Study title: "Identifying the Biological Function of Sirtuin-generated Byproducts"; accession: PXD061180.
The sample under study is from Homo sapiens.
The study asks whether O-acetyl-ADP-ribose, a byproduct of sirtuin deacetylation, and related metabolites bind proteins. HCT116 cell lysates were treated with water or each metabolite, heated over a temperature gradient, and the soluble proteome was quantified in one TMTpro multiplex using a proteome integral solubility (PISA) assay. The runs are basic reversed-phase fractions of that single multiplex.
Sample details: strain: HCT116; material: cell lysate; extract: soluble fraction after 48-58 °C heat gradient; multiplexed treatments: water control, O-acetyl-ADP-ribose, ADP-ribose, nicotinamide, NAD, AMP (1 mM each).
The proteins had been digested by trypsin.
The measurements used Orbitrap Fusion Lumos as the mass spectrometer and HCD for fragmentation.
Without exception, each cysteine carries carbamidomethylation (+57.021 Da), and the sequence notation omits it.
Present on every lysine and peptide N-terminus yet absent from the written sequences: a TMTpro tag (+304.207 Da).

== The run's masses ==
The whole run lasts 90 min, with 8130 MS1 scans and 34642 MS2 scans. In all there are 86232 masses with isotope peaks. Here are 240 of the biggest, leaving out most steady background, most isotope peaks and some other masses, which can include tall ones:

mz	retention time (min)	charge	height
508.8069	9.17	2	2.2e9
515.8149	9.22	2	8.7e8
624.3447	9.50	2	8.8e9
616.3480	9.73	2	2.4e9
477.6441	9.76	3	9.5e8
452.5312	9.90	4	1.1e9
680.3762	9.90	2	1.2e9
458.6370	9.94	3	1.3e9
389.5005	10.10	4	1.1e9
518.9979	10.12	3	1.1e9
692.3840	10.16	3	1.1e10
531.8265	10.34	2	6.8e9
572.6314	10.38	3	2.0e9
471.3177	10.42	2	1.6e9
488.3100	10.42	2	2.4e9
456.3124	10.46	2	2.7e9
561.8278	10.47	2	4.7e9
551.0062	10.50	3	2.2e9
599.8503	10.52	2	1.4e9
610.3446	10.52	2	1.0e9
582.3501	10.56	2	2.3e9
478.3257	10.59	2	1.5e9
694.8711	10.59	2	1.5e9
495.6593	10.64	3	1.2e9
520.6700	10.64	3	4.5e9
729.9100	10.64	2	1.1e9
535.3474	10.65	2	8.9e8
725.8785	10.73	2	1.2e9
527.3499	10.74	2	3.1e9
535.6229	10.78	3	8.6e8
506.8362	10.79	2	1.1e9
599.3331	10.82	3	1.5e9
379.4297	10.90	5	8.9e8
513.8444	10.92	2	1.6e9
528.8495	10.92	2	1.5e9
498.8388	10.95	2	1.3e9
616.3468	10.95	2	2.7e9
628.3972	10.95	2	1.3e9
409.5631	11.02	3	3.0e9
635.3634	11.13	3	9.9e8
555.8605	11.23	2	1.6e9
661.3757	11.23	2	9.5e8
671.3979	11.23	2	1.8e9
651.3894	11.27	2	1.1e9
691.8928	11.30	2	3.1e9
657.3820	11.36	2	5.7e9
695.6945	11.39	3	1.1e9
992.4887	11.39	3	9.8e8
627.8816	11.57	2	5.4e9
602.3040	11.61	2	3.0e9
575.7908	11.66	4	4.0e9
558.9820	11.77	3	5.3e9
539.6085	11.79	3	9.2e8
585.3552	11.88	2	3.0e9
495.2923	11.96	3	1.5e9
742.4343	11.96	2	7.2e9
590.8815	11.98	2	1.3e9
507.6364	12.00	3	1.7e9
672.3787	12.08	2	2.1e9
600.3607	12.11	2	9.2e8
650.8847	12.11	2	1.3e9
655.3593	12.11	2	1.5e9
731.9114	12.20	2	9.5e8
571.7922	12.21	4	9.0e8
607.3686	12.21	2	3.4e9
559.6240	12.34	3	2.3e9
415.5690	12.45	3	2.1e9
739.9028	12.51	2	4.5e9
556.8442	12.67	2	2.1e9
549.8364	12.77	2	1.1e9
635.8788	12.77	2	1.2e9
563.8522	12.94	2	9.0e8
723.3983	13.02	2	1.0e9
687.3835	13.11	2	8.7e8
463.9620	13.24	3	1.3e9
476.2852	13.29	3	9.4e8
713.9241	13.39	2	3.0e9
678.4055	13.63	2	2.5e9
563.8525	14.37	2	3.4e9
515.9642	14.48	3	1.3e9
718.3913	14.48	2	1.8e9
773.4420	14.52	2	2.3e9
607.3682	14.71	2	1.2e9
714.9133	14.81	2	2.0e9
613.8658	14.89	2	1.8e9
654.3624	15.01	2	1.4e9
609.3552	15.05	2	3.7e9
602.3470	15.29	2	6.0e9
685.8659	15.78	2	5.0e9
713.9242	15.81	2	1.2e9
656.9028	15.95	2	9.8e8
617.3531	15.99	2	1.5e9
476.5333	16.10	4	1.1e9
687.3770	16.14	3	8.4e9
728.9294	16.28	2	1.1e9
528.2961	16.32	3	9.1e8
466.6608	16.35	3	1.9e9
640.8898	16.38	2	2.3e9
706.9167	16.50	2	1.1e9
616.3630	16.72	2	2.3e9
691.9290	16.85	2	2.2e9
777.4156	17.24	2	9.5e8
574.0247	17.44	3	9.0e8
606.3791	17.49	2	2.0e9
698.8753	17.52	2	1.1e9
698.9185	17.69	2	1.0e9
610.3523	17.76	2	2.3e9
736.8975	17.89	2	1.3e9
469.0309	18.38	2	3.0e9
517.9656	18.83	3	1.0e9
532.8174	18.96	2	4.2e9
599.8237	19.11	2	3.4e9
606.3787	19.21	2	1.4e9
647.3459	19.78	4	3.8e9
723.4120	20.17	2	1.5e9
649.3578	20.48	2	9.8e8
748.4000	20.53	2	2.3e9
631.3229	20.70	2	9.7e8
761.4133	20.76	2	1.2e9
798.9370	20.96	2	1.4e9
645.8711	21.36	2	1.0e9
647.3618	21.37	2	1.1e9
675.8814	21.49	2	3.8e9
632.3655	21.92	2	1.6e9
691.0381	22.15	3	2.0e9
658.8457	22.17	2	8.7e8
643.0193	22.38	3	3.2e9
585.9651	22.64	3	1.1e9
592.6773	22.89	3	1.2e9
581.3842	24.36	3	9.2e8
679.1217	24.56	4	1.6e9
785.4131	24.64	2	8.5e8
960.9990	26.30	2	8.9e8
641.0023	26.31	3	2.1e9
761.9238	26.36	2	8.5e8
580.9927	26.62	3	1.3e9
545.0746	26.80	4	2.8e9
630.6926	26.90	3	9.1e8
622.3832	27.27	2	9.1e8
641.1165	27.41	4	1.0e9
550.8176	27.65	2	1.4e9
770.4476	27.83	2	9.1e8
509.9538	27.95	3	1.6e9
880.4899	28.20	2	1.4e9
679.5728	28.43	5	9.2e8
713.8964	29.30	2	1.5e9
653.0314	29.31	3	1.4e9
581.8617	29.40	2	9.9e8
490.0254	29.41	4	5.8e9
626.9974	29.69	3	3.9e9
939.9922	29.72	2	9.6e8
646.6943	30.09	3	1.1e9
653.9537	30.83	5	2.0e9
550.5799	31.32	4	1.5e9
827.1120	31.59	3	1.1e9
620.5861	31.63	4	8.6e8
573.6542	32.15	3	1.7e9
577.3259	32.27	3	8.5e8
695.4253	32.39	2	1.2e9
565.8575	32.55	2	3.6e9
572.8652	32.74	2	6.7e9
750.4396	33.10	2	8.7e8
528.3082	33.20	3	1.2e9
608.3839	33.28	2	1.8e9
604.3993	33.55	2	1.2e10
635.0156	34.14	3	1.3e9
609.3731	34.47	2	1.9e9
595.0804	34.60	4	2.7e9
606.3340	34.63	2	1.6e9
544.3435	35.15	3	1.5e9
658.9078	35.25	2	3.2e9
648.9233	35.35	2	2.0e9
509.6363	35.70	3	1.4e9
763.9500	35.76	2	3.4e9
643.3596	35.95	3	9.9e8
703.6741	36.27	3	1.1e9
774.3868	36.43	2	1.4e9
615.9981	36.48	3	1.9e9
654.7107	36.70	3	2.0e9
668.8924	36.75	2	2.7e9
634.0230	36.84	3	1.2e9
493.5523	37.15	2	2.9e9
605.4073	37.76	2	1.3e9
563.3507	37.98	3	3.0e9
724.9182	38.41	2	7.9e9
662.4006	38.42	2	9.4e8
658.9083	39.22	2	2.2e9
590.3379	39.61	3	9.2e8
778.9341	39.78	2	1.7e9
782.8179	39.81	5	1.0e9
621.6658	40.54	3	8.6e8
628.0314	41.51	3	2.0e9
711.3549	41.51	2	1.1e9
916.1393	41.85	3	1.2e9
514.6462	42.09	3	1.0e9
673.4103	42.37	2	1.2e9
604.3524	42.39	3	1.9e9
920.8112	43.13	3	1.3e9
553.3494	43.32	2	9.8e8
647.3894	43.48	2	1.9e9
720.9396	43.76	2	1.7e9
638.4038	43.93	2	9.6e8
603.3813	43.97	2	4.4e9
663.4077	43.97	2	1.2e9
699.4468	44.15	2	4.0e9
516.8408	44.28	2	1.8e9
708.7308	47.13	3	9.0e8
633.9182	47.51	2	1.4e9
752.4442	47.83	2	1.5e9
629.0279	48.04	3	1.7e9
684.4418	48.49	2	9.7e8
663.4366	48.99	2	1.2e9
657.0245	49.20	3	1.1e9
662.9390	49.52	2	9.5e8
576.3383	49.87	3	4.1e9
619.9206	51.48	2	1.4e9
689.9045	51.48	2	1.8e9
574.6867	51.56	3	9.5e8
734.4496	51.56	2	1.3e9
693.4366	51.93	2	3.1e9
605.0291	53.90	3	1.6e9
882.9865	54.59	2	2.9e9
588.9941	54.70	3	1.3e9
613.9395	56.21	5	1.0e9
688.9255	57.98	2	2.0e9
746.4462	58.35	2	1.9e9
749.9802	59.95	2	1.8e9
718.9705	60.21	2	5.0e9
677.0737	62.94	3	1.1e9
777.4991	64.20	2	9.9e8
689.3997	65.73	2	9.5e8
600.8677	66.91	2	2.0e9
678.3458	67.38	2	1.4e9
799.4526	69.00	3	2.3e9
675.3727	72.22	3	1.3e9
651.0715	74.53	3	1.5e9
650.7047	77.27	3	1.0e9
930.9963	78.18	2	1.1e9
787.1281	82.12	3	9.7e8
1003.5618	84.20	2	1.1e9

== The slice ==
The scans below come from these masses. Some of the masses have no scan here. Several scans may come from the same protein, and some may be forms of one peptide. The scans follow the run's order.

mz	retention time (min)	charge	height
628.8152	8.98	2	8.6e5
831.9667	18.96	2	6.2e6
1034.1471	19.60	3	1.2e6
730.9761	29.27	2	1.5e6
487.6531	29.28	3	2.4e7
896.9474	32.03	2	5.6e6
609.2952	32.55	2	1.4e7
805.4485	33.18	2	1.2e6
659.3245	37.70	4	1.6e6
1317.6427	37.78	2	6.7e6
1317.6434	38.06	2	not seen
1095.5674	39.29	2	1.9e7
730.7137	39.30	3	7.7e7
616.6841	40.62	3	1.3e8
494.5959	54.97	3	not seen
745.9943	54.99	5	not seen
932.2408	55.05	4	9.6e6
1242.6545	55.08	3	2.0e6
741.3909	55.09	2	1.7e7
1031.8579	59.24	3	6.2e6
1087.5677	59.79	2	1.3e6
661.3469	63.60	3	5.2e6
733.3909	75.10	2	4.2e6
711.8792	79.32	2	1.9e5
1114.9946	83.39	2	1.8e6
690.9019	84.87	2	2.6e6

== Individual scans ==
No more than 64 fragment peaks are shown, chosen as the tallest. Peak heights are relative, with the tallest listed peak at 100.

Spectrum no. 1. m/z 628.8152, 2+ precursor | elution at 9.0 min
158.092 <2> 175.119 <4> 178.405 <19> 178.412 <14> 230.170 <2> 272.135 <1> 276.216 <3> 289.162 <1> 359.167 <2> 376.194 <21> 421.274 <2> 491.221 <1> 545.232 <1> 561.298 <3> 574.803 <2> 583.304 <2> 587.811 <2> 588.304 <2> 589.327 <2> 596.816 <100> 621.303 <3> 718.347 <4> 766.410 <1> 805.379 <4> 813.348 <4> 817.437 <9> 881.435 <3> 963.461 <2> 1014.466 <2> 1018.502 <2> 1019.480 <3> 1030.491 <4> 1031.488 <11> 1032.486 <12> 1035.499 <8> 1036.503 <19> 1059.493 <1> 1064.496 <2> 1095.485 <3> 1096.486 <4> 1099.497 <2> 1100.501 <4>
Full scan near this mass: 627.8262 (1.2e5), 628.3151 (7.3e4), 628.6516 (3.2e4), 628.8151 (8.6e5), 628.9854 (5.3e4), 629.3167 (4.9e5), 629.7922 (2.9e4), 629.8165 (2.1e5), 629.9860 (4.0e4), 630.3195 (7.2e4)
Top hit: M[Oxidation]SNLDSNR, very high, 99%
From: Protein S100-A4 (S100A4, P26447)
Assigned peaks: parent-CH4SO^2 596.816; y3 376.194; b5-CH4SO 817.437; y1 175.119; y7 805.379; y6 718.347; b5 881.435; b3-CH4SO 589.327; y1-NH3 158.092; b7-H2O 1064.496; y3-NH3 359.167; y2-NH3 272.135; y2 289.162; y4 491.221; b4 766.410

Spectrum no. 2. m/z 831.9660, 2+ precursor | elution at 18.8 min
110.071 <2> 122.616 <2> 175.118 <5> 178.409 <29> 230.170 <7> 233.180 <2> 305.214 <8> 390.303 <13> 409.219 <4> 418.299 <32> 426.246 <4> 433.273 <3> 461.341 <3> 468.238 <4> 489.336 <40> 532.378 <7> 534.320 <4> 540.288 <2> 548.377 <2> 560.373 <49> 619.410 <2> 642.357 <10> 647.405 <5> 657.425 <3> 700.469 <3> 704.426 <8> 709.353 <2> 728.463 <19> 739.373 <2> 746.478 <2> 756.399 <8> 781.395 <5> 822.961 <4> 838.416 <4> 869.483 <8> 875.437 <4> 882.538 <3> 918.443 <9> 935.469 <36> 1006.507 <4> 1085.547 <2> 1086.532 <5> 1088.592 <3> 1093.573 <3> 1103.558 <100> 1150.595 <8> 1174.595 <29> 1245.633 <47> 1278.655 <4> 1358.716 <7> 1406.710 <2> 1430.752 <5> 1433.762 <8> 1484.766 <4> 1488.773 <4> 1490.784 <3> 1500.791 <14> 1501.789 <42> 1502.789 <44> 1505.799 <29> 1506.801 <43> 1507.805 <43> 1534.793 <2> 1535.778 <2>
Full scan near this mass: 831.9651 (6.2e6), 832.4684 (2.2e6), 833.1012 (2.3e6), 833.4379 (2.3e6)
Top hit: LAAPAPGPGSGGPGPR, very high, 99%
From: Protein phosphatase 1 regulatory subunit 14B (PPP1R14B, Q96C90)
Assigned peaks: y13 1103.558; b3 560.373; y15 1245.633; b2 489.336; y11 935.469; b1 418.299; y14 1174.595; b5 728.463; a1 390.303; y11-NH3 918.443; intact tag 305.214; a3 532.378; y9 781.395; y1 175.118; y13-NH3 1086.532; y12 1006.507; y11^2 468.238; parent-H2O^2 822.961; y10 838.416; y4-NH3 409.219; y4 426.246; b7 882.538; b4 657.425; a2 461.341; a5 700.469; y6 540.288; y13-H2O 1085.547

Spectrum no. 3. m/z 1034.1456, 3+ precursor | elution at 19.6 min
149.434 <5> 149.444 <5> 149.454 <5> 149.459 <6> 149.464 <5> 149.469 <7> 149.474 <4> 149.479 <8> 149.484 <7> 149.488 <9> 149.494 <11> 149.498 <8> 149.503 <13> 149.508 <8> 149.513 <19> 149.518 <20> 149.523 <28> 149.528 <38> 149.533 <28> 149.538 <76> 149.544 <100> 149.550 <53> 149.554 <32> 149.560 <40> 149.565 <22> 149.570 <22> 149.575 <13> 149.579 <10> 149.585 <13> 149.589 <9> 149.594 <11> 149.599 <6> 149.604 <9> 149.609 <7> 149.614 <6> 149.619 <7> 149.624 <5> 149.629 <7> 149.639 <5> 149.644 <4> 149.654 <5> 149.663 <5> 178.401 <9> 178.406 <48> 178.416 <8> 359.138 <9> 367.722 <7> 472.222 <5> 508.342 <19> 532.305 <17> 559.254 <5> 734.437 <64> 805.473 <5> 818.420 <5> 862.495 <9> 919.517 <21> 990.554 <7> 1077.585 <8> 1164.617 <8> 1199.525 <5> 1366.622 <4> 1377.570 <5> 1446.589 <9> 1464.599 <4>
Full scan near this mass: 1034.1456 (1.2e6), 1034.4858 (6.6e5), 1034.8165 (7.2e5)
Top hit: no peptide assigned

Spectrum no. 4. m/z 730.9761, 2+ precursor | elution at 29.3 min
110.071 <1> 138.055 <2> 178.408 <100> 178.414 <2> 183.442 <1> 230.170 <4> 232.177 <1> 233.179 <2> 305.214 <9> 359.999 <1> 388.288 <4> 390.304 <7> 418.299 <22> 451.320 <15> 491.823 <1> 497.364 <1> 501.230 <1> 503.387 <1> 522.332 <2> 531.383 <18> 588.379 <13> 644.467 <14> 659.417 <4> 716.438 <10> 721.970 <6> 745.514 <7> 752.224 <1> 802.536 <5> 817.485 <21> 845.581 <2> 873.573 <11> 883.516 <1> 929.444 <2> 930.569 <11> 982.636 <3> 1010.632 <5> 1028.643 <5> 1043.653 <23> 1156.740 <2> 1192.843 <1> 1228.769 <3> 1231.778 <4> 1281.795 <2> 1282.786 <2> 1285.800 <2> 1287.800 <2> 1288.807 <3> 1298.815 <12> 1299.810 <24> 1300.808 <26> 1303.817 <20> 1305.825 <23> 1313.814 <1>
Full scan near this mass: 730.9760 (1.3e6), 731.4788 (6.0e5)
Top hit: ILITGAHK, very high, 99%
From: Glucosamine-6-phosphate deaminase 1 (GNPDA1, P46926) (or a close relative)
Assigned peaks: y7 1043.653; b1 418.299; y5 817.485; b2 531.383; y1 451.320; b3 644.467; y2 588.379; y6 930.569; b6 873.573; y4 716.438; intact tag 305.214; a1 390.304; b4 745.514; parent-H2O^2 721.970; b5 802.536; b7 1010.632; y3 659.417; a7 982.636; y7^2 522.332; a6 845.581; a2 503.387; Imm-H 110.071

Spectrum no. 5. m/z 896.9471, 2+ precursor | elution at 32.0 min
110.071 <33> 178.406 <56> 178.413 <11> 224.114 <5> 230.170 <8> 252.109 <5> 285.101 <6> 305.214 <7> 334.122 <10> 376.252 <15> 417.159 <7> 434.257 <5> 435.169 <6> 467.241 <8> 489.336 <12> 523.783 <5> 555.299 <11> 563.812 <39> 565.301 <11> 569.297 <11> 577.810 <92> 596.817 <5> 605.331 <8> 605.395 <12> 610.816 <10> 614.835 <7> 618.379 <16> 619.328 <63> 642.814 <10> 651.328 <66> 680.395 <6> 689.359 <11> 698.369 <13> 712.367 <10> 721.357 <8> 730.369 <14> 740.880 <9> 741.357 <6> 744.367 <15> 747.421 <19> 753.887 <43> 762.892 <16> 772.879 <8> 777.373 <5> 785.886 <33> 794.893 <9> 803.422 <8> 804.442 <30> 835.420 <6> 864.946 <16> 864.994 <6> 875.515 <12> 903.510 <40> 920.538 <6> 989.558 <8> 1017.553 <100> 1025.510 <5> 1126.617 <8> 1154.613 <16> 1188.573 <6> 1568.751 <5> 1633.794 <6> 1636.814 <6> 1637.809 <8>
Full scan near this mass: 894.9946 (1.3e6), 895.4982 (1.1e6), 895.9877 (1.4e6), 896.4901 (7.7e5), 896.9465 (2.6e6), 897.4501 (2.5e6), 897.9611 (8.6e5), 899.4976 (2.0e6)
Top hit: AIEEGVNHM[Oxidation]WTVS, very high, 99%
From: Glucosamine-6-phosphate deaminase 1 (GNPDA1, P46926) (or a close relative)
Assigned peaks: b7 1017.553; b8^2 577.810; b9^2 651.328; b6 903.510; Imm-H 110.071; b11-H2O^2 785.886; b5 804.442; b4 747.421; parent-CH4SO^2 864.946; b8 1154.613; b3 618.379; b1 376.252; b10^2 744.367; b2 489.336; a6 875.515; b8-NH3^2 569.297; internal M[Oxidation]W 334.122; b9-NH3^2 642.814; b11^2 794.893; a8 1126.617; a7 989.558; internal M[Oxidation]WT-H2O 417.159; intact tag 305.214; b12-H2O^2 835.420; internal M[Oxidation]WT 435.169; internal HM[Oxidation] 285.101; internal NH 252.109; internal NH-CO 224.114

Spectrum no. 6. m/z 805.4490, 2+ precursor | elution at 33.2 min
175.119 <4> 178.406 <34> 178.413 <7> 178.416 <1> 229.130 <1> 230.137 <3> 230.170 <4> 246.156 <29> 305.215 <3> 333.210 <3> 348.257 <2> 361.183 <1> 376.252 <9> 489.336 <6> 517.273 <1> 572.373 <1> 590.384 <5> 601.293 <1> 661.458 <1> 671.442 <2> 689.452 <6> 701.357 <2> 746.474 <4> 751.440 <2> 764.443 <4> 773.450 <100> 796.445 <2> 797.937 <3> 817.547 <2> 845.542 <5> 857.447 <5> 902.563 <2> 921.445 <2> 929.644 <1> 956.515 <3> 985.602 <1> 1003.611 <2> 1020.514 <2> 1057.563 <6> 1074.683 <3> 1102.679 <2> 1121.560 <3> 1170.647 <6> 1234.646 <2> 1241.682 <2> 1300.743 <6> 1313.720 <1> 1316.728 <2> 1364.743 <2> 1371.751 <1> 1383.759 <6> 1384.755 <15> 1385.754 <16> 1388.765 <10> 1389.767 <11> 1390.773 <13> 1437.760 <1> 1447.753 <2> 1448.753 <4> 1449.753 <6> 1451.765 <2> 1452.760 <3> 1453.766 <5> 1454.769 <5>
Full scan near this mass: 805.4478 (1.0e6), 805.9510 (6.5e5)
Top hit: ALTVGVGTVM[Oxidation]DAR, very high, 99%
From: Glucosamine-6-phosphate deaminase 1 (GNPDA1, P46926) (or a close relative)
Assigned peaks: parent-CH4SO^2 773.450; y2 246.156; b1 376.252; y12-CH4SO 1170.647; y11-CH4SO 1057.563; b4 689.452; b2 489.336; b11-CH4SO 1300.743; b6 845.542; b3 590.384; y9-CH4SO 857.447; b5 746.474; y1 175.119; a9 1074.683; y10-CH4SO 956.515; y11 1121.560; intact tag 305.215; y9 921.445; b4-H2O 671.442; b8 1003.611; b11 1364.743; parent-H2O^2 796.445; y10 1020.514; y12 1234.646; a6 817.547; y7-CH4SO 701.357; a1 348.257; b7 902.563; b9 1102.679; a4 661.458; y3 361.183; b3-H2O 572.373; b8-H2O 985.602; y2-NH3 229.130

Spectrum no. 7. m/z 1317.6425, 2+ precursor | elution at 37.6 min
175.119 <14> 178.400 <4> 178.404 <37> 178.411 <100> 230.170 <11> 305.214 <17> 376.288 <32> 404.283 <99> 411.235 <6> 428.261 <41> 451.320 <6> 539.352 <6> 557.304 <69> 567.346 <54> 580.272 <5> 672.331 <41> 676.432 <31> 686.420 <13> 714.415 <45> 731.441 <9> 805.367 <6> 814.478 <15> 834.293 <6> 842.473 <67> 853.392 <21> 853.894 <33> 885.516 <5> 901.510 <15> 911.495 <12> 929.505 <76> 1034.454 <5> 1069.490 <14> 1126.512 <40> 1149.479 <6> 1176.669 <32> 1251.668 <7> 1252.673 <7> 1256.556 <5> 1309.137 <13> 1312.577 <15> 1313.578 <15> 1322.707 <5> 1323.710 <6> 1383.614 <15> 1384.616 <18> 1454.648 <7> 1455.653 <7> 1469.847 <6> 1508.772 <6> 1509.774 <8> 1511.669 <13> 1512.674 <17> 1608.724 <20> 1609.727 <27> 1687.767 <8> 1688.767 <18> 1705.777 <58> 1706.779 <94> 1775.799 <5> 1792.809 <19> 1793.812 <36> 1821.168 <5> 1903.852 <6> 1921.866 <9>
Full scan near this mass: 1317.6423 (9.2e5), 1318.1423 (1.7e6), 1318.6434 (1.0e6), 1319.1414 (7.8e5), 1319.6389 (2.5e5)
Top hit: VYFQSPPGAAGEGPGGADDEGPVR, very high, 99%
From: Protein phosphatase 1 regulatory subunit 14B (PPP1R14B, Q96C90)
Assigned peaks: b1 404.283; y19 M+1 1706.779; b5 929.505; y5 557.304; b4 842.473; y19 1705.777; b2 567.346; b3 714.415; y6 672.331; y4 428.261; y12 1126.512; y20 M+1 1793.812; y19^2 M+1 853.894; a1 376.288; y18 M+1 1609.727; y19^2 853.392; y18 1608.724; y20 1792.809; y15 M+1 1384.616; intact tag 305.214; y17 M+1 1512.674; y14 1312.577; y14 M+1 1313.578; y15 1383.614; a4 814.478; a5 901.510; y11 1069.490; y1 175.119; parent-NH3^2 1309.137; a3 686.420; y17 1511.669; b5-H2O 911.495; b12 M+1 1509.774; y19-H2O 1687.767; b9 M+1 1252.673; b9 1251.668; y16 M+1 1455.653; y16 1454.648; b10 M+1 1323.710; a2 539.352; y21-NH3 1903.852; y4-NH3 411.235; b12 1508.772; b10 1322.707

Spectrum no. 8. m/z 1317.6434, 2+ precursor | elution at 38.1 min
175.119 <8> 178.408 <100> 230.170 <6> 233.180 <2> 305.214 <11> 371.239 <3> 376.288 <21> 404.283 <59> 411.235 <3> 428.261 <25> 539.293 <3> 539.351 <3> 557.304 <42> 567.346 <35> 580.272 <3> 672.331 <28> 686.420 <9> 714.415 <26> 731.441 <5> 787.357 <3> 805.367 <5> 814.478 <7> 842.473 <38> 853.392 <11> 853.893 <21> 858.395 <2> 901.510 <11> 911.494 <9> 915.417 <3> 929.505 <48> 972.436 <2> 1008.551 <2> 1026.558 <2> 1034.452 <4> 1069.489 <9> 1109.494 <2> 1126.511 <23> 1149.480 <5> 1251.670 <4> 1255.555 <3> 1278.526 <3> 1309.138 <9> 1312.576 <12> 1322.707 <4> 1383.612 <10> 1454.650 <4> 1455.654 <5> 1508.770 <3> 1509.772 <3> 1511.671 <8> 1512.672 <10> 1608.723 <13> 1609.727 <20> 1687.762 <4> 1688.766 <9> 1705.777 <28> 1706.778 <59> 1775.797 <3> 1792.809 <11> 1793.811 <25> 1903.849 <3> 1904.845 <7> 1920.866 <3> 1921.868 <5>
Same precursor as scan 7 and at about the same time. Shared peaks include that scan's y14, y15, y16, y17, y18, y19, y19^2 and y20.
Top hit: VYFQSPPGAAGEGPGGADDEGPVR, very high, 99%
From: Protein phosphatase 1 regulatory subunit 14B (PPP1R14B, Q96C90)
Assigned peaks: b1 404.283; b5 929.505; y5 557.304; b4 842.473; b2 567.346; y19 1705.777; y6 672.331; b3 714.415; y4 428.261; y12 1126.511; a1 376.288; y19^2 M+1 853.893; y18 M+1 1609.727; y18 1608.723; y14 1312.576; y20 1792.809; y19^2 853.392; a5 901.510; intact tag 305.214; y15 1383.612; y17 M+1 1512.672; parent-NH3^2 1309.138; b5-H2O 911.494; y11 1069.489; a3 686.420; y1 175.119; y17 1511.671; y21-NH3 M+1 1904.845; a4 814.478; y21 M+1 1921.868; y16 M+1 1455.654; b9 1251.670; b10 1322.707; y16 1454.650; y19-H2O 1687.762; b12 M+1 1509.772; y21-NH3 1903.849; a2 539.351; y4-NH3 411.235; y9 915.417; y7 787.357; y20-NH3 1775.797; y5-H2O 539.293; y21 1920.866; y13 1255.555; b12 1508.770; y3 371.239; b6-H2O 1008.551; y12-NH3 1109.494; y8 858.395; y10 972.436; b6 1026.558

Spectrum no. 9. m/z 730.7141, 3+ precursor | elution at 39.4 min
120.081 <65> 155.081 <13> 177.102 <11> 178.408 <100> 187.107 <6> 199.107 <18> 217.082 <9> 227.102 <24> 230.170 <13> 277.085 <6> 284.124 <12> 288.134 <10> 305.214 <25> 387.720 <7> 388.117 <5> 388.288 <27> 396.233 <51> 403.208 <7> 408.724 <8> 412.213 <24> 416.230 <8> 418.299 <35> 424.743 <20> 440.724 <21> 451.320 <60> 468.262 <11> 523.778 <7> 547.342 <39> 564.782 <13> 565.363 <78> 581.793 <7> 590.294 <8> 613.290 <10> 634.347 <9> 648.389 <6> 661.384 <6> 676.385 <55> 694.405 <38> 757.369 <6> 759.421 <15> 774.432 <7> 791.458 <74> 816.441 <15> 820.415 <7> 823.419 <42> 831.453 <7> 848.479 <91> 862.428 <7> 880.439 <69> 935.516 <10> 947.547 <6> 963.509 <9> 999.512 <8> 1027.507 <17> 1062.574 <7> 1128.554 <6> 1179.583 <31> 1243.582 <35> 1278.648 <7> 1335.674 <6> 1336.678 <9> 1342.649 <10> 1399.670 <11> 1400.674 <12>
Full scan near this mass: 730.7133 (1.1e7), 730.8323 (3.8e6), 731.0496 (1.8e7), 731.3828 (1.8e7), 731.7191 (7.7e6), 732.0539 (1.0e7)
Top hit: LEEM[Oxidation]GFTDVGPENK, very high, 99%
From: Septin-10 (SEPTIN10, Q9P0V9)
Assigned peaks: y5 848.479; y2 565.363; y4 791.458; b5 880.439; Imm-F 120.081; y1 451.320; b3 676.385; y4^2 396.233; b4 823.419; b2 547.342; y3 694.405; b1 418.299; b8 1243.582; b8-CH4SO 1179.583; intact tag 305.214; internal PE 227.102; y5^2 424.743; internal PE-CO 199.107; b6 1027.507; b4-CH4SO 759.421; b5-CH4SO 816.441; internal GP 155.081; internal GPE 284.124; b10 M+1 1400.674; b10 1399.670; b9 1342.649; b6-CH4SO 963.509; b10-CH4SO M+1 1336.678; internal TD 217.082; a6 999.512; y5-NH3^2 416.230; b5-H2O 862.428; b9-CH4SO 1278.648; y5-NH3 831.453; y7 1062.574; y4-NH3 774.432; y4-NH3^2 387.720; a3 648.389; internal EM[Oxidation] 277.085; b10-CH4SO 1335.674; b7 1128.554; y6 947.547

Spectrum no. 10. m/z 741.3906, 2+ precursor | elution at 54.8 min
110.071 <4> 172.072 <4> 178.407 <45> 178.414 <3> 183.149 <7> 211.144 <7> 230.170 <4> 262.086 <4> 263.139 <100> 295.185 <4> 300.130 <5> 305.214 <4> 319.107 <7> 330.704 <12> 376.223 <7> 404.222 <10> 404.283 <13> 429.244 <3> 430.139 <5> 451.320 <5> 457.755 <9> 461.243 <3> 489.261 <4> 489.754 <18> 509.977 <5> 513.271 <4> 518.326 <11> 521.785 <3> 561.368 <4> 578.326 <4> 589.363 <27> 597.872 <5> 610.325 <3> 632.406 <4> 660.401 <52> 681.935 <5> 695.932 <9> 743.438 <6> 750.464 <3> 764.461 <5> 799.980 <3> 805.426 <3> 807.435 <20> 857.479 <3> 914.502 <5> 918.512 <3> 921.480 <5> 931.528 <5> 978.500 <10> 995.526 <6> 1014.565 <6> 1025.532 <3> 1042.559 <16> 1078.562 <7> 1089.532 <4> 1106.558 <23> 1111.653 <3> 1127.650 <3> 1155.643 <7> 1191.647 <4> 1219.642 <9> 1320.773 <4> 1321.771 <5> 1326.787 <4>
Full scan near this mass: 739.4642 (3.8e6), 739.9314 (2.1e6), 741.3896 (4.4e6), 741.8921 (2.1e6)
Top hit: VNAAM[Oxidation]NGQLPF, very high, 99%
From: Septin-10 (SEPTIN10, Q9P0V9)
Assigned peaks: y2 263.139; b4 660.401; b3 589.363; b8 1106.558; b5 807.435; b8-CH4SO 1042.559; b1 404.283; b2 518.326; b7 978.500; b9 1219.642; b9-CH4SO 1155.643; y3 376.223; a8 1078.562; internal LP 211.144; internal LP-CO 183.149; internal M[Oxidation]NG 319.107; b5-CH4SO 743.438; b7-CH4SO 914.502; b6 921.480; internal NGQ 300.130; internal M[Oxidation]N 262.086; a9 1191.647; a4 632.406; internal NG 172.072; a3 561.368; b8-NH3 1089.532; intact tag 305.214; b6-CH4SO 857.479

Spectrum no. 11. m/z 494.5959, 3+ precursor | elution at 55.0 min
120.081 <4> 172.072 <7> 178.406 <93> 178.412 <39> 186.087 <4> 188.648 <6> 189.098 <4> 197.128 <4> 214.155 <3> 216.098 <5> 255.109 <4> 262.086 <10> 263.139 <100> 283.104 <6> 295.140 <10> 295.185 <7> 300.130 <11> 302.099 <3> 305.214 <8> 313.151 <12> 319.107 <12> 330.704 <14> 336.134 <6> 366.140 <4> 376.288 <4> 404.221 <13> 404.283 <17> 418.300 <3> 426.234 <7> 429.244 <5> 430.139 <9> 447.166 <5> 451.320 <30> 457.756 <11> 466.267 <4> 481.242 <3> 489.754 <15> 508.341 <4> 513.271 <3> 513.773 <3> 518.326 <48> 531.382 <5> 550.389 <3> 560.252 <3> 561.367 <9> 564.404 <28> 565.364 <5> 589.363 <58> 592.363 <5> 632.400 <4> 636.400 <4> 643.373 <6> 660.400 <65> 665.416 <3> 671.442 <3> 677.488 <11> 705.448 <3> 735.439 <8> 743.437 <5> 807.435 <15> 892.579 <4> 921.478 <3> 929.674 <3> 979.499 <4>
The same neutral mass as scan 10, at another charge and at about the same time. Shared peaks include that scan's b1, b2, b3, b4, b5, b6 and y2.
Top hit: VNAAM[Oxidation]NGQLPF, very high, 99%
From: Septin-10 (SEPTIN10, Q9P0V9)
Assigned peaks: y2 263.139; b4 660.400; b3 589.363; b2 518.326; b1 404.283; b5 807.435; internal M[Oxidation]NG 319.107; internal NGQ 300.130; internal M[Oxidation]N 262.086; a3 561.367; intact tag 305.214; internal NG 172.072; b4-NH3 643.373; b5-CH4SO 743.437; internal M[Oxidation]NGQ 447.166; a1 376.288; internal NA 186.087; Imm-F 120.081; b6 921.478

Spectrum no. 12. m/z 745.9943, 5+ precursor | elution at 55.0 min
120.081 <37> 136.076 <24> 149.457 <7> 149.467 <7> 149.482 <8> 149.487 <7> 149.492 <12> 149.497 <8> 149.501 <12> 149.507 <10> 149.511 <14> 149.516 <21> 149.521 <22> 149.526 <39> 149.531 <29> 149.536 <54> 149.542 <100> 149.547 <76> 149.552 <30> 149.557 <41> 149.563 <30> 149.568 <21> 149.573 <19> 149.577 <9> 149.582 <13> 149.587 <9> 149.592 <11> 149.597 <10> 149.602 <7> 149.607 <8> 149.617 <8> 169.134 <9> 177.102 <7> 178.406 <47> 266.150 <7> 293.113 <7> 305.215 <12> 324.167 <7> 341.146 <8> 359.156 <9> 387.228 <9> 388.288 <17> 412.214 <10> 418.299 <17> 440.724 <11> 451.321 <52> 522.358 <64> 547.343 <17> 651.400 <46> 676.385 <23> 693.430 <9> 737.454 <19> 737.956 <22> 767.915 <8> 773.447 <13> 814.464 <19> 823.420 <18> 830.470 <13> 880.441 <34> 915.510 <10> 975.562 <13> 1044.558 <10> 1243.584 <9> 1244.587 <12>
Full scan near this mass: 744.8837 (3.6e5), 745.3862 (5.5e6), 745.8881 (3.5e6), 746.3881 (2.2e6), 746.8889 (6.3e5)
Against scan 9, the neutral mass is about 1535.81 Da heavier. Shared peaks include that scan's b1, b2, b3, b4, b5, b8 and y1.
Top hit: LEEM[Oxidation]GFTDVGPENKPVSVQETYEAK, very high, 99%
From: Septin-10 (SEPTIN10, Q9P0V9)
Assigned peaks: y2 522.358; y1 451.321; y3 651.400; Imm-F 120.081; b5 880.441; Imm-Y 136.076; b3 676.385; y4 814.464; b4 823.420; b1 418.299; b2 547.343; internal PENK 773.447; intact tag 305.215; b8 M+1 1244.587; y5 915.510; y6 1044.558; internal QET 359.156; b8 1243.584; internal PEN 341.146

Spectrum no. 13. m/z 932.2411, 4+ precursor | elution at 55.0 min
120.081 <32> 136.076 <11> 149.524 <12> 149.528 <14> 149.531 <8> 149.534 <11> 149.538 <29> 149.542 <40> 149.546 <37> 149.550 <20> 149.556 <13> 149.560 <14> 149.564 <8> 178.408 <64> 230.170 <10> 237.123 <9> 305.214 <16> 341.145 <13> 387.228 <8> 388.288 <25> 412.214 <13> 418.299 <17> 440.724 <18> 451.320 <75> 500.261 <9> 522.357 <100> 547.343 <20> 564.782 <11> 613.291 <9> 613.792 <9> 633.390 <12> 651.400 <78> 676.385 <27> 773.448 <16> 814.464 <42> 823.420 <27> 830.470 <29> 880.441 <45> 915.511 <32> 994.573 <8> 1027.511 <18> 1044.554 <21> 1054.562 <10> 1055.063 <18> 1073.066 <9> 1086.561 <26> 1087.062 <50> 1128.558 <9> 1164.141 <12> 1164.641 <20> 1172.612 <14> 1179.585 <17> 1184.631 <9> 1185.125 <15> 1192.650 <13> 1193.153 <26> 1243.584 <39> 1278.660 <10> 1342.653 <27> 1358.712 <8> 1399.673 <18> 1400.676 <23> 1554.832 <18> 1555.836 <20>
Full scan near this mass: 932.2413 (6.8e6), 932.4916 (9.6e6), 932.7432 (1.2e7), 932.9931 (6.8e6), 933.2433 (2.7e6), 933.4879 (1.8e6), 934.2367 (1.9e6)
Same neutral mass as scan 12, in a different charge state and at about the same time. Shared peaks include scan 12's b5, b8, y1, y2, y3, y4, y5 and y6.
Top hit: LEEM[Oxidation]GFTDVGPENKPVSVQETYEAK, very high, 99%
From: Septin-10 (SEPTIN10, Q9P0V9)
Assigned peaks: y2 522.357; y3 651.400; y1 451.320; b14^2 M+1 1087.062; b5 880.441; y4 814.464; b8 1243.584; Imm-F 120.081; y5 915.511; b4 823.420; b9 1342.653; b3 676.385; b14^2 1086.561; y16^2 M+1 1193.153; b10 M+1 1400.676; y6 1044.554; b2 547.343; y15^2 M+1 1164.641; y11 M+1 1555.836; b6 1027.511; y11 1554.832; b10 1399.673; b1 418.299; b8-CH4SO 1179.585; intact tag 305.214; internal PENK 773.448; b16^2 M+1 1185.125; y7 1172.612; y16^2 1192.650; internal PEN 341.145; y3-H2O 633.390; y15^2 1164.141; Imm-Y 136.076; b9-CH4SO 1278.660; b16^2 1184.631; b7 1128.558; y9 1358.712

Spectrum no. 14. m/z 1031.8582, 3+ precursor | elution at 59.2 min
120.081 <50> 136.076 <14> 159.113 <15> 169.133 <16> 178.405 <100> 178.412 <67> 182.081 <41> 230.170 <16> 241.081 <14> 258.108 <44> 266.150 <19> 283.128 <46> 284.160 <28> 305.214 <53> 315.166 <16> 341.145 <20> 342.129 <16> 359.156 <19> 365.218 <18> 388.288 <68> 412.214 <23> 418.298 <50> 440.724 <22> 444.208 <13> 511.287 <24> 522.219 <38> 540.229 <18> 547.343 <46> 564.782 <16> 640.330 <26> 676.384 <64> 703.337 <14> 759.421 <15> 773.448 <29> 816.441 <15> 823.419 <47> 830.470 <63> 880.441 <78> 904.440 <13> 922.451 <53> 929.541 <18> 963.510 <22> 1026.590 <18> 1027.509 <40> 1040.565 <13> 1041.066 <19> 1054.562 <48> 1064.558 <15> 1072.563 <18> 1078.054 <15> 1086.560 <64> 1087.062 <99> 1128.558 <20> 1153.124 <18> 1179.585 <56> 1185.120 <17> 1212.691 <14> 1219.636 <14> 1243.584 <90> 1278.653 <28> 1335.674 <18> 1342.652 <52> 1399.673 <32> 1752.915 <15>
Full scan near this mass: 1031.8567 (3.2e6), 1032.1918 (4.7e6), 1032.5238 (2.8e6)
Relative to scan 12, the neutral mass is about 632.38 Da lighter. Shared peaks include that scan's b1, b2, b3, b4, b5 and b8. Shifted by that mass: scan 12's y4 to 182.081 (y1 here), y5 to 283.128 (y2 here).
Top hit: LEEM[Oxidation]GFTDVGPENKPVSVQETY, very high, 99%
From: Septin-10 (SEPTIN10, Q9P0V9)
Assigned peaks: b14^2 M+1 1087.062; b8 1243.584; b5 880.441; b3 676.384; b14^2 1086.560; b8-CH4SO 1179.585; intact tag 305.214; y8 922.451; b9 1342.652; b1 418.298; Imm-F 120.081; b4 823.419; y2 283.128; b2 547.343; internal QE 258.108; y1 182.081; b6 1027.509; y4-H2O 522.219; b10 1399.673; internal PENK 773.448; b9-CH4SO 1278.653; internal PVS 284.160; internal PVSVQE 640.330; internal PVSVQ 511.287; b6-CH4SO 963.510; internal PEN 341.145; b7 1128.558; internal QET 359.156; internal PVS-H2O 266.150; b10-CH4SO 1335.674; y4 540.229; internal SVQ 315.166; b14-NH3^2 1078.054; b5-CH4SO 816.441; b4-CH4SO 759.421; b7-CH4SO 1064.558; Imm-Y 136.076; internal SVQE 444.208; y8-H2O 904.440

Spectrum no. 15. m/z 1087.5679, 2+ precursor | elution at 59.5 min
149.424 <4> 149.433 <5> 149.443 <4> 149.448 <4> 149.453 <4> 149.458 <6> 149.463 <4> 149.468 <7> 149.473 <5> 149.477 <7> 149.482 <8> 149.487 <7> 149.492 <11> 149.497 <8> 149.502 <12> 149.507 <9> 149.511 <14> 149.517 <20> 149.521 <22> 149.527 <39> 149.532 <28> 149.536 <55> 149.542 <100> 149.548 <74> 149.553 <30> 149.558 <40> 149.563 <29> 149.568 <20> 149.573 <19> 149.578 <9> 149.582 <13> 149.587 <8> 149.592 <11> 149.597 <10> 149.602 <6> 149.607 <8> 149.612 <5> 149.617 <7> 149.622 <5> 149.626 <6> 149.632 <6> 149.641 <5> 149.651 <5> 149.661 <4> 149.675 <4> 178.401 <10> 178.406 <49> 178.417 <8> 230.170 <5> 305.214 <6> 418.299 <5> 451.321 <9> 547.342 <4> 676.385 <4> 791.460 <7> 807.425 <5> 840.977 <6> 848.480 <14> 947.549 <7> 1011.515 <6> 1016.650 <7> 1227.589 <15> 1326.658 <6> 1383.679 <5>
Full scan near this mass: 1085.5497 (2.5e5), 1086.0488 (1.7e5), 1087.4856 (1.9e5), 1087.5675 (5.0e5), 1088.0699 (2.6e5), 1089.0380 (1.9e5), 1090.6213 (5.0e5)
Against scan 9, the neutral mass is about 16.00 Da lighter. The peaks in common include scan 9's b1, b2, b3, y1, y4, y5 and y6. Moved by the same mass: scan 9's b4 to 807.425, b6 to 1011.515, b8 to 1227.589, b9 to 1326.658, b10 to 1383.679.
Top hit: LEEMGFTDVGPENK, high, 90%
From: Septin-10 (SEPTIN10, Q9P0V9)
Assigned peaks: b8 1227.589; y5 848.480; y1 451.321; y6 947.549; y4 791.460; b6 1011.515; b9 1326.658; intact tag 305.214; b1 418.299; b10 1383.679; b4 807.425; b2 547.342; b3 676.385

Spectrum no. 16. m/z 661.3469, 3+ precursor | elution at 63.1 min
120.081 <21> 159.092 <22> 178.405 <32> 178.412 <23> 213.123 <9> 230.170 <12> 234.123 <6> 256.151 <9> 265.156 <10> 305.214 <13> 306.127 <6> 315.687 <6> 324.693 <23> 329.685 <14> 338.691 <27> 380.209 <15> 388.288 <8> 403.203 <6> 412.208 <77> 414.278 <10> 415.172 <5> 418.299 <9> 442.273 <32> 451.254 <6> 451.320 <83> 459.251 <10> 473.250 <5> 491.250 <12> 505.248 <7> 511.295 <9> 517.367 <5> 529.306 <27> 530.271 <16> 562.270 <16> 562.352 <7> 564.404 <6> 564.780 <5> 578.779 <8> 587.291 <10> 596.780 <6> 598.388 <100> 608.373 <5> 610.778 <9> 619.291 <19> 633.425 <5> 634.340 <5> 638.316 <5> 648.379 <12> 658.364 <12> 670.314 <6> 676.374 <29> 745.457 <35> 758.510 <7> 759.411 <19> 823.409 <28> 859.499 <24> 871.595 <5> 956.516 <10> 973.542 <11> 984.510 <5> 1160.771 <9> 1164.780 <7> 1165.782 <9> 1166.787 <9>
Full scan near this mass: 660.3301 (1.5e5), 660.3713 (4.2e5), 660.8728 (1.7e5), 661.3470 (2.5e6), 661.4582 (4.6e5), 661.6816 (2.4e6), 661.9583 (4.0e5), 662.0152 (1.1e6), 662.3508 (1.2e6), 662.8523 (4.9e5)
Top hit: HSFM[Oxidation]WNNFFK, very high, 99%
From: Glucosamine-6-phosphate deaminase 1 (GNPDA1, P46926)
Assigned peaks: y2 598.388; y1 451.320; b4^2 412.208; y3 745.457; b1 442.273; b3 676.374; b4 823.409; b2 529.306; b3^2 338.691; y4 859.499; Imm-W 159.092; Imm-F 120.081; b4-CH4SO 759.411; b7^2 619.291; b6^2 562.270; b3-H2O^2 329.685; intact tag 305.214; b3-H2O 658.364; a3 648.379; y5 973.542; b2^2 265.156; a1 414.278; y5-NH3 956.516; b7-NH3^2 610.778; b2-H2O^2 256.151; b2-H2O 511.295; b5^2 505.248; b4-H2O^2 403.203; internal WNN 415.172

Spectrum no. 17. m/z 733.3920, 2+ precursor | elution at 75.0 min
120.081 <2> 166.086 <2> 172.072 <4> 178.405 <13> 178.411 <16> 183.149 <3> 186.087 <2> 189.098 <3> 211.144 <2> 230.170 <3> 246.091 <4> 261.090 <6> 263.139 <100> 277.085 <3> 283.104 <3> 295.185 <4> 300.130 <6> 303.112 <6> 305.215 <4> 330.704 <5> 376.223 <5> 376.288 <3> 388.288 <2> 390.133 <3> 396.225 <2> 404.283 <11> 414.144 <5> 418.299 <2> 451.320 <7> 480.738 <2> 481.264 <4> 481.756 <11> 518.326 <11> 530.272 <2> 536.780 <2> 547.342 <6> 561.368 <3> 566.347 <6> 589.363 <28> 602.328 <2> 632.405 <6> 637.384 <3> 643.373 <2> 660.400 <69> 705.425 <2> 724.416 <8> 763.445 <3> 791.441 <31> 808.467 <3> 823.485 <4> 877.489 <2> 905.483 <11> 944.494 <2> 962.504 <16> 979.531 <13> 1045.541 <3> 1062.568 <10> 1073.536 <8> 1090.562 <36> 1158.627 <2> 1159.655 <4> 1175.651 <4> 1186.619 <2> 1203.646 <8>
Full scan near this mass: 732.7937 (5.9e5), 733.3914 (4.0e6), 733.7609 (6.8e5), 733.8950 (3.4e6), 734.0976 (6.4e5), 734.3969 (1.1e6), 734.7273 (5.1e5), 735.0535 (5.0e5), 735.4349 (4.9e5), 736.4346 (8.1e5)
Against scan 11, this peptide measures about 16.00 Da lighter. The peaks in common include scan 11's b1, b2, b3, b4 and y2. Moved by the same mass: scan 11's b5 to 791.441, b6 to 905.483.
Top hit: VNAAMNGQLPF, very high, 99%
From: Septin-10 (SEPTIN10, Q9P0V9)
Assigned peaks: y2 263.139; b4 660.400; b8 1090.562; b5 791.441; b3 589.363; b7 962.504; b6 905.483; b1 404.283; b2 518.326; a8 1062.568; b9 1203.646; b8-NH3 1073.536; internal NGQ 300.130; internal MNG 303.112; a4 632.405; y3 376.223; intact tag 305.215; internal NG 172.072; internal MN 246.091; a9 1175.651; a3 561.368; a5 763.445; a1 376.288; internal LP-CO 183.149; b4-NH3 643.373; b9-NH3 1186.619; internal NA 186.087; internal LP 211.144; internal GQLP 396.225; b7-H2O 944.494; y1 166.086; a6 877.489; Imm-F 120.081

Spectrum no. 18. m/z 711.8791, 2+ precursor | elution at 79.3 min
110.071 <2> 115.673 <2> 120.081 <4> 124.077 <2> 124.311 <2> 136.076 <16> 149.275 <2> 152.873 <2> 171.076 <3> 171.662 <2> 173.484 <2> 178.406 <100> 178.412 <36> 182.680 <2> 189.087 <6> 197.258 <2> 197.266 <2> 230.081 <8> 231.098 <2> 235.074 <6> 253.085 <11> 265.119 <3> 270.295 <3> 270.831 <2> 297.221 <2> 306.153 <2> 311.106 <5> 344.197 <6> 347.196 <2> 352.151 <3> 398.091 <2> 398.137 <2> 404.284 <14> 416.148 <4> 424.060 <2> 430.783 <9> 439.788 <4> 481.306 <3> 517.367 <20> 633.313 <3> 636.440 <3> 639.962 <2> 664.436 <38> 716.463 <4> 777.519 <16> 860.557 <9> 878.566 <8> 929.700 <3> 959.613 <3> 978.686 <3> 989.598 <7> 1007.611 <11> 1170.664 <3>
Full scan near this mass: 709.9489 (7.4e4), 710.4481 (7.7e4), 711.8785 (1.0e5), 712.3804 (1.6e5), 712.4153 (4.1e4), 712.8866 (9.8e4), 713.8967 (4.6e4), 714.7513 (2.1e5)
Top hit: VIFITEYM[Oxidation]S, very high, 99%
From: Nuclear receptor-binding protein (NRBP1, Q9UHY1)
Assigned peaks: b3 664.436; b2 517.367; b4 777.519; Imm-Y 136.076; b1 404.284; b6 1007.611; y2 253.085; b5-H2O 860.557; b5 878.566; b6-H2O 989.598; y2-H2O 235.074; y2-CH4SO 189.087; internal YM[Oxidation] 311.106; y3 416.148; Imm-F 120.081; a3 636.440; y3-CH4SO 352.151; b7 1170.664; internal TE 231.098; y3-H2O 398.137

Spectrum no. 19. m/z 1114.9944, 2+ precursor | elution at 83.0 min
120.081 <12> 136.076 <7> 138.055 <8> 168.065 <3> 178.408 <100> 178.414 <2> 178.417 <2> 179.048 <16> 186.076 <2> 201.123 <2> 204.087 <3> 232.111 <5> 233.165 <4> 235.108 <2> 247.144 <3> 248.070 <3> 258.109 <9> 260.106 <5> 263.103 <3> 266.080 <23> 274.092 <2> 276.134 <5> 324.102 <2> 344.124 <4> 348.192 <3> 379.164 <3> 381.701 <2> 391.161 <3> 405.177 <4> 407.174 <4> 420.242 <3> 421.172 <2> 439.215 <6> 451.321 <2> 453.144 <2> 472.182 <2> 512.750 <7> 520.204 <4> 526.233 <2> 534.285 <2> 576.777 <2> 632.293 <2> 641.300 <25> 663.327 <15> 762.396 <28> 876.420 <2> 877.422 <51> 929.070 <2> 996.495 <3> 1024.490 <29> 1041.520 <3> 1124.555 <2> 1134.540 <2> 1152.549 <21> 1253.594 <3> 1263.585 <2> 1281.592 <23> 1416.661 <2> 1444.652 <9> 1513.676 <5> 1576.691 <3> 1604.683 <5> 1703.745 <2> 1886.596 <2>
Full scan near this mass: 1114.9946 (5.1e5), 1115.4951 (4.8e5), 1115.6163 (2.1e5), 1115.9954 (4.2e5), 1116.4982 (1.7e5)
Top hit: DNEVDFQEYCVFLSC, very high, 99%
From: Protein S100-A4 (S100A4, P26447)
Assigned peaks: b5 877.422; b6 1024.490; b4 762.396; b8 1281.592; y2 266.080; b7 1152.549; y1 179.048; b3 663.327; Imm-F 120.081; b9 1444.652; internal QE 258.109; Imm-Y 136.076; internal FQ 276.134; internal CV 260.106; b10 1604.683; internal CV-CO 232.111; internal FQE 405.177; internal DFQE 520.204; internal CVF 407.174; b1 420.242; y3 379.164; a6 996.495; a10 1576.691; internal DF 263.103; internal FLS 348.192; y2-H2O 248.070; internal DFQ 391.161; a8 1253.594; internal VF 247.144; b2 534.285; internal YC 324.102; a9 1416.661; b11 1703.745; internal QEY 421.172; internal DF-CO 235.108; b7-H2O 1134.540; a7 1124.555; y4 526.233; internal LS 201.123; b8-H2O 1263.585; internal EYC 453.144

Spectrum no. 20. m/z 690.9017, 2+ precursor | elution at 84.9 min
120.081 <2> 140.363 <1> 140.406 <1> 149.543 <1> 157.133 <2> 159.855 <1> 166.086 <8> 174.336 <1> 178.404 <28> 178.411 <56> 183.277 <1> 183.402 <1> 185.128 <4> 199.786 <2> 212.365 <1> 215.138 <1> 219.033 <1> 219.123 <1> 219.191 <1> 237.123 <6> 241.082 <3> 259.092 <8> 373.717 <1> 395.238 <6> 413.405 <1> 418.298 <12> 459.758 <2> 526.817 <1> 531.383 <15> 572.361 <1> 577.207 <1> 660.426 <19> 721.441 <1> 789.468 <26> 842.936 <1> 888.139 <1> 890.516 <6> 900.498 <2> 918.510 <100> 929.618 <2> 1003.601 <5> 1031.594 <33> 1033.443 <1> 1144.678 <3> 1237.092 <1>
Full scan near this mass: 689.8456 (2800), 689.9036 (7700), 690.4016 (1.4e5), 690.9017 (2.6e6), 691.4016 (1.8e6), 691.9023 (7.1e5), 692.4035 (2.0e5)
Top hit: LLEEEIIAF, very high, 99%
From: Septin-10 (SEPTIN10, Q9P0V9)
Assigned peaks: b5 918.510; b6 1031.594; b4 789.468; b3 660.426; b2 531.383; b1 418.298; y1 166.086; internal EE 259.092; y2 237.123; a5 890.516; a6 1003.601; internal IA 185.128; internal EE-H2O 241.082; b7 1144.678; internal IA-CO 157.133; Imm-F 120.081; b5-H2O 900.498

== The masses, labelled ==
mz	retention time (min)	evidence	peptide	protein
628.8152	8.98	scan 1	M[Oxidation]SNLDSNR	S100A4
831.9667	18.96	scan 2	LAAPAPGPGSGGPGPR	PPP1R14B
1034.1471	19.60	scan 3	unassigned	-
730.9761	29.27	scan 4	ILITGAHK	GNPDA1 (or a close relative)
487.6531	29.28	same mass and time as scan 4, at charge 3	ILITGAHK	GNPDA1 (or a close relative)
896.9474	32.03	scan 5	AIEEGVNHM[Oxidation]WTVS	GNPDA1 (or a close relative)
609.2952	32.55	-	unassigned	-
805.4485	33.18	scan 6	ALTVGVGTVM[Oxidation]DAR	GNPDA1 (or a close relative)
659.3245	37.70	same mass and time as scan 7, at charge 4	VYFQSPPGAAGEGPGGADDEGPVR	PPP1R14B
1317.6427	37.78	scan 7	VYFQSPPGAAGEGPGGADDEGPVR	PPP1R14B
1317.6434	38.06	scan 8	VYFQSPPGAAGEGPGGADDEGPVR	PPP1R14B
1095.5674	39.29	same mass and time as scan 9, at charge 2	LEEM[Oxidation]GFTDVGPENK	SEPTIN10
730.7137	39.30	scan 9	LEEM[Oxidation]GFTDVGPENK	SEPTIN10
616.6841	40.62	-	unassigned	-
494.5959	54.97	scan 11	VNAAM[Oxidation]NGQLPF	SEPTIN10
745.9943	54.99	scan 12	LEEM[Oxidation]GFTDVGPENKPVSVQETYEAK	SEPTIN10
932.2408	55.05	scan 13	LEEM[Oxidation]GFTDVGPENKPVSVQETYEAK	SEPTIN10
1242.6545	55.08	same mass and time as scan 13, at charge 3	LEEM[Oxidation]GFTDVGPENKPVSVQETYEAK	SEPTIN10
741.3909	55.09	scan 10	VNAAM[Oxidation]NGQLPF	SEPTIN10
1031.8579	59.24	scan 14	LEEM[Oxidation]GFTDVGPENKPVSVQETY	SEPTIN10
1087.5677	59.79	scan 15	LEEMGFTDVGPENK	SEPTIN10
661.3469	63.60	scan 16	HSFM[Oxidation]WNNFFK	GNPDA1
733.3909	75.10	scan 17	VNAAMNGQLPF	SEPTIN10
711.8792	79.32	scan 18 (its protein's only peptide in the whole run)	VIFITEYM[Oxidation]S	NRBP1 (rests on one peptide)
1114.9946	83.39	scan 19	DNEVDFQEYCVFLSC	S100A4
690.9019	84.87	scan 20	LLEEEIIAF	SEPTIN10

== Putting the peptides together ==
- Scans 1 and 19: 2 peptides of Protein S100-A4 (S100A4, P26447). These scans cover residues 59-81 of its 101 residues.
- Scans 2, 7 and 8: 2 peptides of Protein phosphatase 1 regulatory subunit 14B (PPP1R14B, Q96C90). These scans cover residues 12-51 of its 147 residues.
- Scans 4, 5, 6 and 16: 4 peptides of Glucosamine-6-phosphate deaminase 1 (GNPDA1, P46926). These scans cover residues 86-95, 185-197, 201-208 and 215-227 of its 289 residues. 3 of the peptides could also come from a close relative.
- Scans 9, 10, 11, 12, 13, 14, 15, 17 and 20: 5 peptides of Septin-10 (SEPTIN10, Q9P0V9). These scans cover residues 249-259, 327-351 and 412-420 of its 454 residues.